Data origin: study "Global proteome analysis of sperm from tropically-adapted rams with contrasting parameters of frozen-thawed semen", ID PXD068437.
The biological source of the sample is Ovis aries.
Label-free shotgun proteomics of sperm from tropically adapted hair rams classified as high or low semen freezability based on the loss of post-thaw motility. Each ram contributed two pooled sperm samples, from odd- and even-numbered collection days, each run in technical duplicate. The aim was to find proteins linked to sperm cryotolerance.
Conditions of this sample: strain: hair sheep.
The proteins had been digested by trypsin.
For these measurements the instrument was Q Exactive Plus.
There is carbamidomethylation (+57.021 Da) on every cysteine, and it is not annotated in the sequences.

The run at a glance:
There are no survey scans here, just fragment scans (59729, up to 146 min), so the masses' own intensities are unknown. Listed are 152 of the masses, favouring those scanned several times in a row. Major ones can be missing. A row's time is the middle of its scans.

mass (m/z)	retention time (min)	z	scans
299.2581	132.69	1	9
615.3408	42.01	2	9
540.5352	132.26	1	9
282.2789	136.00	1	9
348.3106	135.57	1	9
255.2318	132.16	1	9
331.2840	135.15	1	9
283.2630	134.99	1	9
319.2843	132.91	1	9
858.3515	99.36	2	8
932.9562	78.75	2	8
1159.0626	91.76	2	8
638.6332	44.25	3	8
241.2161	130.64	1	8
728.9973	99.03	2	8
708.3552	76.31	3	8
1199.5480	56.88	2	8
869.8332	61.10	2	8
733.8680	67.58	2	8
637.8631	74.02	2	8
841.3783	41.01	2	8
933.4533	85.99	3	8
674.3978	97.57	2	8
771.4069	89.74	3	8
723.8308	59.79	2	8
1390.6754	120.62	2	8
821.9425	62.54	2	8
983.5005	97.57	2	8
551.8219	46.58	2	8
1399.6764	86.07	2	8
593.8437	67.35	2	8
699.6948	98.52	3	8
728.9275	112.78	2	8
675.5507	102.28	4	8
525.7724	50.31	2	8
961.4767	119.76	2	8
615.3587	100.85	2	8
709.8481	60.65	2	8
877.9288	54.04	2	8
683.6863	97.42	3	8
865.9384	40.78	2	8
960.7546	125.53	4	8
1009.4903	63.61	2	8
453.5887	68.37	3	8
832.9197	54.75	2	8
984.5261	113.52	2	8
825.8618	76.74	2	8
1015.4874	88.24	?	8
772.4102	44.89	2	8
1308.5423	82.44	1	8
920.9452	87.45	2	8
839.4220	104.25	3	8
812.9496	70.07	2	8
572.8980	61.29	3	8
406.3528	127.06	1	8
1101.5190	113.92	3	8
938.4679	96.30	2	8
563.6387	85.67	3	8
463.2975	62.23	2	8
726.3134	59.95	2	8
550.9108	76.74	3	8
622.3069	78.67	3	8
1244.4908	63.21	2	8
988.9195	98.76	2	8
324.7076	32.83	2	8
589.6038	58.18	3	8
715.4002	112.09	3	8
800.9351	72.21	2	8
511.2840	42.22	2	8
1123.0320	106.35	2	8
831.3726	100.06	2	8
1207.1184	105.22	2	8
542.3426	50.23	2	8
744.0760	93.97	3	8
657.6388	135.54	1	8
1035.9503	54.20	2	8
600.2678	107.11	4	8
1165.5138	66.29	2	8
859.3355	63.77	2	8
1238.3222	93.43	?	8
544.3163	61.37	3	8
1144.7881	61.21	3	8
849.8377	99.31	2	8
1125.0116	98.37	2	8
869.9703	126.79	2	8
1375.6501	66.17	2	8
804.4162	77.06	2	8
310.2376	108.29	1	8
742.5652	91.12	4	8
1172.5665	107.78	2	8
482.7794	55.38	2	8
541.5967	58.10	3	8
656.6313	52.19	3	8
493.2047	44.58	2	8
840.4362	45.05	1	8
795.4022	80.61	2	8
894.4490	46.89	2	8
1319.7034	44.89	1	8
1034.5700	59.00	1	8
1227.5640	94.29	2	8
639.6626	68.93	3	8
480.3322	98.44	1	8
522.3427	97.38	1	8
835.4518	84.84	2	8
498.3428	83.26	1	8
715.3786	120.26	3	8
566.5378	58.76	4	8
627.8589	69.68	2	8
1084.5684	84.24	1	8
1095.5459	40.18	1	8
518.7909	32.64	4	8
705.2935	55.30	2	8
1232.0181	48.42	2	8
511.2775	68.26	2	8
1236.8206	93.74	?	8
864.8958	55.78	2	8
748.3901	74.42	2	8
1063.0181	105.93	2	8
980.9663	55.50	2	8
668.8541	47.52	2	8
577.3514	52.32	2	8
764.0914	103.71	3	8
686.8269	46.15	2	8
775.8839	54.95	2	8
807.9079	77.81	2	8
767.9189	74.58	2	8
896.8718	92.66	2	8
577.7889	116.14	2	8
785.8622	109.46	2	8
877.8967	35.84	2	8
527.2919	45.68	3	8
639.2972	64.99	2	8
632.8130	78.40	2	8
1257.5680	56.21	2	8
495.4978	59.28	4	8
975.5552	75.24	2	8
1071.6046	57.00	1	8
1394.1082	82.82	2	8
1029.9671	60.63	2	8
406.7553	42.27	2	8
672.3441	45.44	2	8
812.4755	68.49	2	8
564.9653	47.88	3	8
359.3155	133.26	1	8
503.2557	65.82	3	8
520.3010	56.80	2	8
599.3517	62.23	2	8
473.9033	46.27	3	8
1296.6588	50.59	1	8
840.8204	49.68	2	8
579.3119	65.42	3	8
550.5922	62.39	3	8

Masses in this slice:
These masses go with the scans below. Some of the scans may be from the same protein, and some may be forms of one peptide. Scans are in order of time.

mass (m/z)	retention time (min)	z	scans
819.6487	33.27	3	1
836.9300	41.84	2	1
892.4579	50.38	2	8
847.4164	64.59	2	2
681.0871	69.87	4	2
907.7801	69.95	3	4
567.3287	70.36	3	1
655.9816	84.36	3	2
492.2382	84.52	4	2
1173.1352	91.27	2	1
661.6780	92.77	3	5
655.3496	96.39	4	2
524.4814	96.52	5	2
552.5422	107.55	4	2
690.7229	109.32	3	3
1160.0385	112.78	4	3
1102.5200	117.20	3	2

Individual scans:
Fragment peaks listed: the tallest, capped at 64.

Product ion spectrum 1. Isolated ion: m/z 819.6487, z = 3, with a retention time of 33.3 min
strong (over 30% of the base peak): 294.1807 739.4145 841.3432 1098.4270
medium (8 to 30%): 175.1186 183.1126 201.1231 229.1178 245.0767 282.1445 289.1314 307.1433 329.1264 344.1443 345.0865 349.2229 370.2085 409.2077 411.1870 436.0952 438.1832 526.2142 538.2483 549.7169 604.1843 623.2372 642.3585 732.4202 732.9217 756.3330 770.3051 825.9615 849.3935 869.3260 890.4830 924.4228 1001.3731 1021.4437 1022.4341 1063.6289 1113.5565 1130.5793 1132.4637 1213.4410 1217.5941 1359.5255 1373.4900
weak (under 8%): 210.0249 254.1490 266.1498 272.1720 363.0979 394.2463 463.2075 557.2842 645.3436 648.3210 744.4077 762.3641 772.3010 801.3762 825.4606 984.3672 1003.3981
Interpretation: DSCKPPAPACCDPCAFCQCR
Assignment confidence: 99%
Assignments:
y1 175.1186
y3 463.2075
y4 623.2372
y5 770.3051
y6 841.3432
y7 1001.3731
y8 1098.4270
y8^2 549.7169
y10 1373.4900
b3 363.0979
b7 756.3330
b9 924.4228
b3-H2O 345.0865
int. PPA 266.1498
int. PAC 329.1264
int. KPPA 394.2463
int. CCD 436.0952
int. PACCD 604.1843

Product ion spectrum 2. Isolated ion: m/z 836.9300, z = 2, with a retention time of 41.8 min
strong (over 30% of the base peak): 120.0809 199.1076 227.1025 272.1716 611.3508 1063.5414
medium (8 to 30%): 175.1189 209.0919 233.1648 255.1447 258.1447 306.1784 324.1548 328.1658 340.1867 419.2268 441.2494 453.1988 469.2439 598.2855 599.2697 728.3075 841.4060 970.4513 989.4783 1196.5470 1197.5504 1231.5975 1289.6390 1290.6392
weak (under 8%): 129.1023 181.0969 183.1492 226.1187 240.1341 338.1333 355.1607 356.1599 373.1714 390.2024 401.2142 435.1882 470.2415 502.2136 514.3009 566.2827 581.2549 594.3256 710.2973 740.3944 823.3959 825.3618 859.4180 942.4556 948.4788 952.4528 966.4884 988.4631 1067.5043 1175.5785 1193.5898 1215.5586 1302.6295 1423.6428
Interpretation: SGLLANQSQEVLEER
Assignment confidence: 90%
Assignments:
y1 175.1189
y10 1231.5975
y11 1302.6295
b3 258.1447
b3-H2O 240.1341

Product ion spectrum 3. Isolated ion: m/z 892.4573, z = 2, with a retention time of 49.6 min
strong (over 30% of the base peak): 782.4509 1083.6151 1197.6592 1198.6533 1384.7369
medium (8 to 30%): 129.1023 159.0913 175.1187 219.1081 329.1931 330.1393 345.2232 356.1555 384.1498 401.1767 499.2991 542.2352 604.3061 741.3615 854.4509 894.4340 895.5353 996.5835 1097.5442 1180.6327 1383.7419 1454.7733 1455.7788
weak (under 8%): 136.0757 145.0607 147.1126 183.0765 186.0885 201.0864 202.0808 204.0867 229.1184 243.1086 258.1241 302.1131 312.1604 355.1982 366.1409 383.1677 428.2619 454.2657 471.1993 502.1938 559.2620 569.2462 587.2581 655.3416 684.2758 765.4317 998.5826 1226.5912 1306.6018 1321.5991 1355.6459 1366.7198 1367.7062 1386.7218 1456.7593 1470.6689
Interpretation: none found

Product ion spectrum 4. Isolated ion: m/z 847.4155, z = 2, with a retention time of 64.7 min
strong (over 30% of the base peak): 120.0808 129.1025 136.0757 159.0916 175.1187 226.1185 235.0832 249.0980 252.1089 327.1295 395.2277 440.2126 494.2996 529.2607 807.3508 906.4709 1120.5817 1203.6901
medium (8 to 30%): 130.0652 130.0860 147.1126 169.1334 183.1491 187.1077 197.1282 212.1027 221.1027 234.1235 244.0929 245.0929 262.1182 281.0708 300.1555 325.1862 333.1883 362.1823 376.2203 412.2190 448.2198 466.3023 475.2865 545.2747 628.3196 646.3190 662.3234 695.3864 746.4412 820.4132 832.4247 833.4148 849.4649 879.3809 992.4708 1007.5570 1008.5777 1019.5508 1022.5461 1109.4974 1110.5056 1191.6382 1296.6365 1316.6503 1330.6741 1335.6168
Interpretation: ADMGGAATICSAIVSAAK
Assignment confidence: 90%
Assignments:
y1 147.1126
y4 376.2203
y5 475.2865
y8 746.4412
y9 906.4709
y10 1019.5508
y12 1191.6382
y1-H2O 129.1025
y1-NH3 130.0860

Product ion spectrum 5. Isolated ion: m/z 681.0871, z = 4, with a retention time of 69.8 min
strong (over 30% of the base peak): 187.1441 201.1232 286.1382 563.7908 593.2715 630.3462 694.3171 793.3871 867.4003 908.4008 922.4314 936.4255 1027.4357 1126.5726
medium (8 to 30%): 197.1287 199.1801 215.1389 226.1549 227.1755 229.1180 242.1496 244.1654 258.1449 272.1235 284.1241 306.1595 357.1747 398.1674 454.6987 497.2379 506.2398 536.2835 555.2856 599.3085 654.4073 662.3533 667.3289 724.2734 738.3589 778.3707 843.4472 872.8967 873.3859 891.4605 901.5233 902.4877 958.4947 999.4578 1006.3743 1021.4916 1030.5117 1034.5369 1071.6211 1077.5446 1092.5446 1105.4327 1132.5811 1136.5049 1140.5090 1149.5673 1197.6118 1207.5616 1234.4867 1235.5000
Interpretation: ALVHDMAECIVGDIAPADNVPKEEK
Assignment confidence: 90%
Assignments:
y5 630.3462
y8 958.4947
y10 1126.5726
y10^2 563.7908
y11 1197.6118
y11^2 599.3085
b5 536.2835
b6 667.3289
b7 738.3589
b8 867.4003
b9 1027.4357
b10 1140.5090
y2-H2O 258.1449
int. VGD 272.1235
int. PAD 284.1241
int. GDI 286.1382
int. GDIA 357.1747
int. PADN 398.1674
int. PADNV 497.2379

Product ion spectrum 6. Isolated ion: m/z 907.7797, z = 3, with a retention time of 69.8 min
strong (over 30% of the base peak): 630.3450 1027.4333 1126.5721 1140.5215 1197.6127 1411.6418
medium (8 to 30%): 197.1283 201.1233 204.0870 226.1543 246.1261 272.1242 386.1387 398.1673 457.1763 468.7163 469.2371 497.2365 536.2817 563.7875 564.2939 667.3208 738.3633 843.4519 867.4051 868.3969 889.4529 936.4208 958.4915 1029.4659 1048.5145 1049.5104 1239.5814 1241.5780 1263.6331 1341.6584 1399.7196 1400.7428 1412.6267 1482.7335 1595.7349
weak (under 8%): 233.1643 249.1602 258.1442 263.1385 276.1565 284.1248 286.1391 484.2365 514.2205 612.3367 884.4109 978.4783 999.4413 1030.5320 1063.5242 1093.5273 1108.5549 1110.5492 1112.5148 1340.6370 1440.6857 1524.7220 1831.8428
The same neutral mass as scan 5, in a different charge state and at about the same time. Recurring here: that scan's b8, b9, b10, y5, y8, y10, y10^2 and y11.
Interpretation: ALVHDMAECIVGDIAPADNVPKEEK
Assignment confidence: 99%
Assignments:
y2 276.1565
y5 630.3450
y7 843.4519
y8 958.4915
y10 1126.5721
y10^2 563.7875
y11 1197.6127
y14 1482.7335
y20^2 1093.5273
b5 536.2817
b6 667.3208
b7 738.3633
b8 867.4051
b9 1027.4333
b9^2 514.2205
b10 1140.5215
b11 1239.5814
b13 1411.6418
b14 1524.7220
b15 1595.7349
y2-H2O 258.1442
y5-H2O 612.3367
y10-H2O 1108.5549
a9 999.4413
int. VP 197.1283
int. PK 226.1543
int. VGD 272.1242
int. PAD 284.1248
int. GDI 286.1391
int. PADN 398.1673
int. PKEE 484.2365
int. PADNV 497.2365
y10^2 M+1 564.2939

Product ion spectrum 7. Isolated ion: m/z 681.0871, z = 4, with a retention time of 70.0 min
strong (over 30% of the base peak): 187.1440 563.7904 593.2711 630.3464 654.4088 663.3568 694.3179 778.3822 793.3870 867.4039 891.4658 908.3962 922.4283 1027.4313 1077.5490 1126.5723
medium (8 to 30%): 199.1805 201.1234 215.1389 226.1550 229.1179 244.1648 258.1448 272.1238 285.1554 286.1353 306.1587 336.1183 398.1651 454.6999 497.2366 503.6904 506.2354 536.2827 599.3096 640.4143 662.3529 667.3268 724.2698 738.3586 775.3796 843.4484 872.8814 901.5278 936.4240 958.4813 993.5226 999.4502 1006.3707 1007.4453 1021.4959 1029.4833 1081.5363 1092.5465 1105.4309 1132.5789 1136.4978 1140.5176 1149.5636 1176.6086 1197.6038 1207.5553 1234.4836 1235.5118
Same precursor as scan 5 and at about the same time. Shared peaks include that scan's b9, b10, y5, y8, y10, y10^2, y11 and y11^2.
Interpretation: ALVHDMAECIVGDIAPADNVPKEEK
Assignment confidence: 90%
Assignments:
y5 630.3464
y7 843.4484
y8 958.4813
y10 1126.5723
y10^2 563.7904
y11 1197.6038
y11^2 599.3096
b5 536.2827
b6 667.3268
b7 738.3586
b8 867.4039
b9 1027.4313
b10 1140.5176
y2-H2O 258.1448
int. VGD 272.1238
int. PADN 398.1651
int. PADNV 497.2366

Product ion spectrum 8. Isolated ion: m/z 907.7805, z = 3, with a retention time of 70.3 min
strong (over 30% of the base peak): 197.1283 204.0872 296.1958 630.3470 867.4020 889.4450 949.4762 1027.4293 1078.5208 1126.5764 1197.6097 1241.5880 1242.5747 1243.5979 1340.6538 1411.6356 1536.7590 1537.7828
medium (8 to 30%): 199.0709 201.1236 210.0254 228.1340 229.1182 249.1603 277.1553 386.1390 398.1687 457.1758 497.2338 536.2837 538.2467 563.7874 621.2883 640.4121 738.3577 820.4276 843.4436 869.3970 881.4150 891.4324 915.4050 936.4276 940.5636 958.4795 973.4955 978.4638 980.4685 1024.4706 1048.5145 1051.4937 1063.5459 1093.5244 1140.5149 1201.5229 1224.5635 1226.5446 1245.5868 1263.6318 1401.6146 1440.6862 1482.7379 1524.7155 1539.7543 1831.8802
Same neutral mass as scan 5, at another charge. Shared peaks include scan 5's b8, b9, b10, y5, y8, y10, y10^2 and y11.
Interpretation: ALVHDMAECIVGDIAPADNVPKEEK
Assignment confidence: 99%
Assignments:
y5 630.3470
y8 958.4795
y10 1126.5764
y10^2 563.7874
y11 1197.6097
y14 1482.7379
y20^2 1093.5244
b5 536.2837
b7 738.3577
b8 867.4020
b9 1027.4293
b10 1140.5149
b13 1411.6356
b14 1524.7155
int. PADN 398.1687
int. PADNV 497.2338

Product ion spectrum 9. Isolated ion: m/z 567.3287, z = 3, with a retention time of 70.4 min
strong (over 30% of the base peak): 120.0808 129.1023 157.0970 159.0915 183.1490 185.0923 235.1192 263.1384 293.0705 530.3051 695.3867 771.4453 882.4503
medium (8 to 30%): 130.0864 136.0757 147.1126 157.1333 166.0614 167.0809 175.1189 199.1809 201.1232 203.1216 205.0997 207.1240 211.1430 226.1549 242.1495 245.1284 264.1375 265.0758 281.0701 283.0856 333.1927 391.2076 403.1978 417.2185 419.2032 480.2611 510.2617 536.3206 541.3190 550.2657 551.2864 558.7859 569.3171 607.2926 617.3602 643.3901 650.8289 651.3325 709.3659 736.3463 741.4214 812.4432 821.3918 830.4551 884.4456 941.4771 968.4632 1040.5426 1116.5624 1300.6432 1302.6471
Interpretation: KELTVTSAVGALLQNR
Assignment confidence: 90%
Assignments:
y1 175.1189
y3 417.2185
y4 530.3051
y5 643.3901
y7 771.4453
b8 830.4551
b7-H2O 741.4214
b8-H2O 812.4432
b11-NH3 1040.5426

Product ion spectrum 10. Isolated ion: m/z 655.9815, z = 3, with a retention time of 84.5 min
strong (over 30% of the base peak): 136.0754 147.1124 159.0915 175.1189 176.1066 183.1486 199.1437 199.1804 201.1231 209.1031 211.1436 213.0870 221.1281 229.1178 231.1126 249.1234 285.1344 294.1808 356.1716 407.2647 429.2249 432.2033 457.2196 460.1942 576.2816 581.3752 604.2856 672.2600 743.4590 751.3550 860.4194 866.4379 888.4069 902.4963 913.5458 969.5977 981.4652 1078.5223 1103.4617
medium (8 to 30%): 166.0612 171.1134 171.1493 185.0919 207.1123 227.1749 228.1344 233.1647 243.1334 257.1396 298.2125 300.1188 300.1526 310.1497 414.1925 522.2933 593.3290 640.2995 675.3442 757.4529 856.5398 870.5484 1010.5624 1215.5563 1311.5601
Interpretation: FTAHFFHPDSWADLFK
Assignment confidence: 99%
Assignments:
y1 147.1124
y2 294.1808
y3 407.2647
y4 522.2933
y5 593.3290
y7 866.4379
y8 981.4652
y9 1078.5223
b2 249.1234
b4 457.2196
b5 604.2856
b6 751.3550
b7 888.4069
b2-H2O 231.1126
a2 221.1281
a4 429.2249
a7 860.4194
int. PDS 300.1188
int. ADL 300.1526
int. TAH 310.1497
int. AHF 356.1716
int. HFF 432.2033
int. PDSWAD 672.2600
imm(W) 159.0915

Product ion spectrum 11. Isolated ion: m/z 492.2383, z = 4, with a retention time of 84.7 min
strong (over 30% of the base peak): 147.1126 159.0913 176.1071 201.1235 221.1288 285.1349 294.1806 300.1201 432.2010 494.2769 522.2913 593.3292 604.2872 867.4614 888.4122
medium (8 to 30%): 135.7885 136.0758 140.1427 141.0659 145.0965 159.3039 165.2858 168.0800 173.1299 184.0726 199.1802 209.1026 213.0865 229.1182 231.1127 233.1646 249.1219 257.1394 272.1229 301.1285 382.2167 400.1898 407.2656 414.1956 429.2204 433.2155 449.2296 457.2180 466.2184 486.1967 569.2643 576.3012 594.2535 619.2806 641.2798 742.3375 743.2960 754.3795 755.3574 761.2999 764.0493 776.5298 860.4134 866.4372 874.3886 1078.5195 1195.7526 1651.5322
The same neutral mass as scan 10, at another charge and at about the same time. The peaks in common include that scan's b7, y1, y2, y3, y4, y5, y7 and y9.
Interpretation: FTAHFFHPDSWADLFK
Assignment confidence: 99%
Assignments:
y1 147.1126
y2 294.1806
y3 407.2656
y4 522.2913
y5 593.3292
y7 866.4372
y9 1078.5195
y12^2 755.3574
b2 249.1219
b4 457.2180
b5 604.2872
b7 888.4122
y5-NH3 576.3012
b2-H2O 231.1127
a2 221.1288
a4 429.2204
a7 860.4134
int. DL-CO 201.1235
int. AH 209.1026
int. PD 213.0865
int. DL 229.1182
int. HF-CO 257.1394
int. HF 285.1349
int. PDS 300.1201
int. HFF 432.2010
int. PDSW 486.1967
int. HFFH 569.2643
imm(W) 159.0913

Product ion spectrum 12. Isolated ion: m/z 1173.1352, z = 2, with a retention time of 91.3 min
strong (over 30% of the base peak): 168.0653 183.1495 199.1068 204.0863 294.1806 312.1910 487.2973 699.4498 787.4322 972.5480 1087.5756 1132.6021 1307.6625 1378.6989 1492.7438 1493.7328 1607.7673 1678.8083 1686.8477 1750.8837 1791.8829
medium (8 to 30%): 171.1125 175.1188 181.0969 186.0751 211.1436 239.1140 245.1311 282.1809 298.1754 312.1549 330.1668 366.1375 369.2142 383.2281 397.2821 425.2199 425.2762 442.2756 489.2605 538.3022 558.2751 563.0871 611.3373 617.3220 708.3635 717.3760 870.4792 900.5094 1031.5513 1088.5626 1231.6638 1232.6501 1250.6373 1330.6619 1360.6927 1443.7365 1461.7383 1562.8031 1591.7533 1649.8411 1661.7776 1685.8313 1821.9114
Interpretation: LLSPIATSTTEVTMLGIQNDLK
Assignment confidence: 99%
Assignments:
y4 489.2605
y5 617.3220
y7 787.4322
y8 900.5094
y9 1031.5513
y10 1132.6021
y11 1231.6638
y12 1360.6927
y13 1461.7383
y14 1562.8031
y15 1649.8411
y16 1750.8837
y17 1821.9114
y13-H2O 1443.7365
Another precursor seems to contribute: MLPTIIADNAGYDSADLVAQLR (2+, m/z 1174.10): y1 175.1188, b2 245.1311, y4 487.2973, y6 699.4498, y9 972.5480, y10 1087.5756, y11 1250.6373, y15 1607.7673, y17 1791.8829

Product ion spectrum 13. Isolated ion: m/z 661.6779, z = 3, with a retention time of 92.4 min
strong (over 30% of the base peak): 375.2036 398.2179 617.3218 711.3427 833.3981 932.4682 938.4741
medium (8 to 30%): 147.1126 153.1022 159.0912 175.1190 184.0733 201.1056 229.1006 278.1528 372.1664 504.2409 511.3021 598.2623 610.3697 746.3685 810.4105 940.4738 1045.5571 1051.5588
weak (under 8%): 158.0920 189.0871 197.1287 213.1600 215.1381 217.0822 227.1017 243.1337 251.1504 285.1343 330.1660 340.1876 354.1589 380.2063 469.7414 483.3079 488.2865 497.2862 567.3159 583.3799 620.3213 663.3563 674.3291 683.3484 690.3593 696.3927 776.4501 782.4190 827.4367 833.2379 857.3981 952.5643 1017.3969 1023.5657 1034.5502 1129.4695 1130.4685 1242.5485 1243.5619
Interpretation: FSHPEIVQLVSELEAER
Assignment confidence: 99%
Assignments:
y1 175.1190
y4 504.2409
y5 617.3218
y6 746.3685
y7 833.3981
y8 932.4682
y9 1045.5571
b3 372.1664
b5 598.2623
b6 711.3427
b7 810.4105
b8 938.4741
b8^2 469.7414
b9 1051.5588
y1-NH3 158.0920
b3-H2O 354.1589
a6 683.3484
a7 782.4190
a9 1023.5657
int. SE-CO 189.0871
int. IV 213.1600
int. EI-CO 215.1381
int. SE 217.0822
int. PE 227.1017
int. EI 243.1337
int. SEL 330.1660
int. PEI 340.1876
int. PEIVQ 567.3159

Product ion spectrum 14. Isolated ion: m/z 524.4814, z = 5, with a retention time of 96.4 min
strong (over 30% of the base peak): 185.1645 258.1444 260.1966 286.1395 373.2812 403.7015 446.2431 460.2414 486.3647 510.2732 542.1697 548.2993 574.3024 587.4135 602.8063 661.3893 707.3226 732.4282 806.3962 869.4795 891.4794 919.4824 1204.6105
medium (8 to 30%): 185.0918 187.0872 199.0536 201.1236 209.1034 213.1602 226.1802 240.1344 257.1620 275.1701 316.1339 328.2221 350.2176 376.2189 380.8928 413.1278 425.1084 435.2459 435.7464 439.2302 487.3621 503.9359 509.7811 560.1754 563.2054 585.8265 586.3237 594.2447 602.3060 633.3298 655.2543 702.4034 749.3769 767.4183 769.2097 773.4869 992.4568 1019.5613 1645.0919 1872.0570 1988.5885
Interpretation: VIHDHFGIVEGLMTTVHAITATQK
Assignment confidence: 99%
Assignments:
y2 275.1701
y3 376.2189
y5 548.2993
y6 661.3893
y7 732.4282
y8 869.4795
y8^2 435.2459
y11^2 585.8265
b2 213.1602
b3 350.2176
b5 602.3060
b6 749.3769
b7 806.3962
b7^2 403.7015
b8 919.4824
b8^2 460.2414
b9^2 509.7811
b10^2 574.3024
b11 1204.6105
b11^2 602.8063
y2-H2O 257.1620
y2-NH3 258.1444
a2 185.1645
a8 891.4794
int. TV 201.1236
int. HA 209.1034
int. VEG 286.1395
int. TTVH 439.2302
y11^2 M+1 586.3237

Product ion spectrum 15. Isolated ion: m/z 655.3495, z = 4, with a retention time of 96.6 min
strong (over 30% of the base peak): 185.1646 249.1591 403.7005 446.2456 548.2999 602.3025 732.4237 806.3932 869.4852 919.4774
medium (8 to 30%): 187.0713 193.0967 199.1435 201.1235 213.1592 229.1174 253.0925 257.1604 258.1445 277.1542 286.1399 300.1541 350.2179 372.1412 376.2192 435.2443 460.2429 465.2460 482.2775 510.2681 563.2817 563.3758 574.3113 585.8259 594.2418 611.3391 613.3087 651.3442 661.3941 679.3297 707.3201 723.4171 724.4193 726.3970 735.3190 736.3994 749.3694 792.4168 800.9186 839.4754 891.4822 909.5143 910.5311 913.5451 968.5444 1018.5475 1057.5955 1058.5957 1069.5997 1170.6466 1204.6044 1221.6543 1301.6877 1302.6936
Same neutral mass as scan 14, in a different charge state and at about the same time. Shared peaks include scan 14's b11, y3, y5, y6, y7, y8, y8^2 and y11^2.
Interpretation: VIHDHFGIVEGLMTTVHAITATQK
Assignment confidence: 99%
Assignments:
y3 376.2192
y5 548.2999
y6 661.3941
y7 732.4237
y8 869.4852
y8^2 435.2443
y9 968.5444
y10 1069.5997
y11 1170.6466
y11^2 585.8259
y12 1301.6877
y12^2 651.3442
y14^2 736.3994
y15^2 800.9186
b2 213.1592
b3 350.2179
b4 465.2460
b5 602.3025
b6 749.3694
b7 806.3932
b7^2 403.7005
b8 919.4774
b8^2 460.2429
b9 1018.5475
b11 1204.6044
y2-H2O 257.1604
y2-NH3 258.1445
a2 185.1646
a5 574.3113
a8 891.4822
int. EG 187.0713
int. TV 201.1235
int. VE 229.1174
int. HD 253.0925
int. VEG 286.1399
int. EGL 300.1541
y12 M+1 1302.6936

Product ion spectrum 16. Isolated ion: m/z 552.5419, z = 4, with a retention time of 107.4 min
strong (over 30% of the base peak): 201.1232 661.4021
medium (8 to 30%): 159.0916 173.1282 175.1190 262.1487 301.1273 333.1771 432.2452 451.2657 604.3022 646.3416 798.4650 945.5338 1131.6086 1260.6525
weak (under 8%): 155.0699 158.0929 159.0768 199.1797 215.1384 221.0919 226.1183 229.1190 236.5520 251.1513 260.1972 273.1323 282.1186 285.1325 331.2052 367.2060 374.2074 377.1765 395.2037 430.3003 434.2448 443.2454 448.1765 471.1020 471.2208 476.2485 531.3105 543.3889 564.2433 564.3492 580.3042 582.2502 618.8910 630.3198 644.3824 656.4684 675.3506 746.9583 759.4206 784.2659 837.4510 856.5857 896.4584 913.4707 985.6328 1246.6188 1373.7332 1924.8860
Interpretation: YGLYHSLLEWFHPLYLR
Assignment confidence: 99%
Assignments:
y1 175.1190
y3 451.2657
y4 564.3492
y5 661.4021
y5^2 331.2052
y6 798.4650
y7 945.5338
y8 1131.6086
y9 1260.6525
y10 1373.7332
b2 221.0919
y1-NH3 158.0929
y5-NH3 644.3824
int. SL-CO 173.1282
int. SL 201.1232
int. YH-CO 273.1323
int. FH 285.1325
int. YH 301.1273
int. PLY 374.2074
imm(W) 159.0916
Another precursor seems to contribute: SALSGHLETVILGLLK (3+, m/z 551.00): b2 159.0768, y2 260.1972, y4 430.3003, y5 543.3889, y6 656.4684, y8 856.5857, y9 985.6328

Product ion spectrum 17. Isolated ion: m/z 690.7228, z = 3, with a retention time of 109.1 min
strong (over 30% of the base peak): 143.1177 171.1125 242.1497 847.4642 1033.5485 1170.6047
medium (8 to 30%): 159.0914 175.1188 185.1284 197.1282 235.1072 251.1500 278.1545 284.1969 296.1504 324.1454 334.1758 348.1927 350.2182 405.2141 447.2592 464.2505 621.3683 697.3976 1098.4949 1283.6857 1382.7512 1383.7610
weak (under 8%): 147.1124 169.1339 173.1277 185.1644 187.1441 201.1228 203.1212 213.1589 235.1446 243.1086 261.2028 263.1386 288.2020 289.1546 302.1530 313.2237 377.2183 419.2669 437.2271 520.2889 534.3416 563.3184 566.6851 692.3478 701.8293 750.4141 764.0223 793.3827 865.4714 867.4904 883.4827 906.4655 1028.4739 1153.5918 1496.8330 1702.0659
Interpretation: GLAVYAIVLHWPEYGILR
Assignment confidence: 99%
Assignments:
y1 175.1188
y2 288.2020
y5 621.3683
y6 750.4141
y7 847.4642
y8 1033.5485
y9 1170.6047
y10 1283.6857
y11 1382.7512
y14^2 865.4714
b2 171.1125
b3 242.1497
a2 143.1177
int. LA 185.1284
int. IV-CO 185.1644
int. IV 213.1589
int. YA 235.1072
int. VY-CO 235.1446
int. LH 251.1500
int. VY 263.1386
int. LAV 284.1969
int. HW-CO 296.1504
int. HW 324.1454
int. AVY 334.1758
int. YAI 348.1927
int. VLH 350.2182
int. AVYA 405.2141
int. LHW 437.2271
int. LAVY 447.2592
imm(W) 159.0914
y11 M+1 1383.7610

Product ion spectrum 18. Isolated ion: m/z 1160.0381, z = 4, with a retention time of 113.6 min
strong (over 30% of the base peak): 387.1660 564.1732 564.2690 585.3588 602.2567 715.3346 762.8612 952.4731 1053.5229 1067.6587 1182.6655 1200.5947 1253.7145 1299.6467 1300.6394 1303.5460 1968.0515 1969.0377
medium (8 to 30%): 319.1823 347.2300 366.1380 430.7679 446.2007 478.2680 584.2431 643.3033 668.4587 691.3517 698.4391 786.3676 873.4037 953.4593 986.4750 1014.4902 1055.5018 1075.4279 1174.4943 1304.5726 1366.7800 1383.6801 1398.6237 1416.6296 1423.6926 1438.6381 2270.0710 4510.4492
Interpretation: no peptide assigned

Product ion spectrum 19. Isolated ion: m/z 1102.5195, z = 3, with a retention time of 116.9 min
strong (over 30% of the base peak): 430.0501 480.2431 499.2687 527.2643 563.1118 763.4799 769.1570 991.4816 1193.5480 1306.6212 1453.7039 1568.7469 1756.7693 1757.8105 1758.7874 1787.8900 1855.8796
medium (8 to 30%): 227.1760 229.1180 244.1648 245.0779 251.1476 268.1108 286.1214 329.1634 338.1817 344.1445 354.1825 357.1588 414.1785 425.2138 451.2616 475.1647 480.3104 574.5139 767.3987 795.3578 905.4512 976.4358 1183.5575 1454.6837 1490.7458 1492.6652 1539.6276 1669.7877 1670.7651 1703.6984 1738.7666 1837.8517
Interpretation: no confident match
Seems to contain ions of: GPMAGILAYTEDEVVSTDFLSDSHSSIFDAK (3+, m/z 1101.52): b3 286.1214, b4 357.1588, b5 414.1785, y4 480.2431, b6 527.2643, y7 767.3987, y9 991.4816, y11 1193.5480, y12 1306.6212, y13 1453.7039, y17 1855.8796

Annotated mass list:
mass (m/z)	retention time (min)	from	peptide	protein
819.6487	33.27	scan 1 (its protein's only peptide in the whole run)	DSCKPPAPACCDPCAFCQCR	Agouti-signaling protein (A0A6P3CX05) (rests on one peptide)
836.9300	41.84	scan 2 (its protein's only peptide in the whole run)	SGLLANQSQEVLEER	SPATA19 (rests on one peptide)
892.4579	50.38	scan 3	unassigned	-
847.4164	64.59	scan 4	ADMGGAATICSAIVSAAK	LAP3
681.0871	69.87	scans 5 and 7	ALVHDMAECIVGDIAPADNVPKEEK	5'-deoxynucleotidase HDDC2 (A0A836D0N7)
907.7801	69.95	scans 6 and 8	ALVHDMAECIVGDIAPADNVPKEEK	5'-deoxynucleotidase HDDC2 (A0A836D0N7)
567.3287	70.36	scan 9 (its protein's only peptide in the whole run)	KELTVTSAVGALLQNR	Protein LTV1 homolog (A0A835ZZS0) (rests on one peptide)
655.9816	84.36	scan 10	FTAHFFHPDSWADLFK	FUCA1
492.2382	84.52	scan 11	FTAHFFHPDSWADLFK	FUCA1
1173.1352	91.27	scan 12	LLSPIATSTTEVTMLGIQNDLK	FUCA1
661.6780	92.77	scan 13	FSHPEIVQLVSELEAER	5'-deoxynucleotidase HDDC2 (A0A836D0N7)
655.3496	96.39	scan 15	VIHDHFGIVEGLMTTVHAITATQK	GAPDH
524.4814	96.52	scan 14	VIHDHFGIVEGLMTTVHAITATQK	GAPDH
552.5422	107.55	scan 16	YGLYHSLLEWFHPLYLR	FUCA1
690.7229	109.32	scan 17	GLAVYAIVLHWPEYGILR	FUCA1
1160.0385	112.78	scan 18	unassigned	-
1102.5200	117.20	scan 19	unassigned	-

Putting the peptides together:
- Scans 5, 6, 7, 8 and 13: 2 peptides of 5'-deoxynucleotidase HDDC2 (JEQ12_018643, A0A836D0N7). These scans cover residues 75-99 and 176-192 of its 205 residues.
- Scans 10, 11, 12, 16 and 17: 4 peptides of Alpha-L-fucosidase 1 (FUCA1, A0AC11BM53). These scans cover residues 114-129, 183-199 and 413-452 of its 487 residues.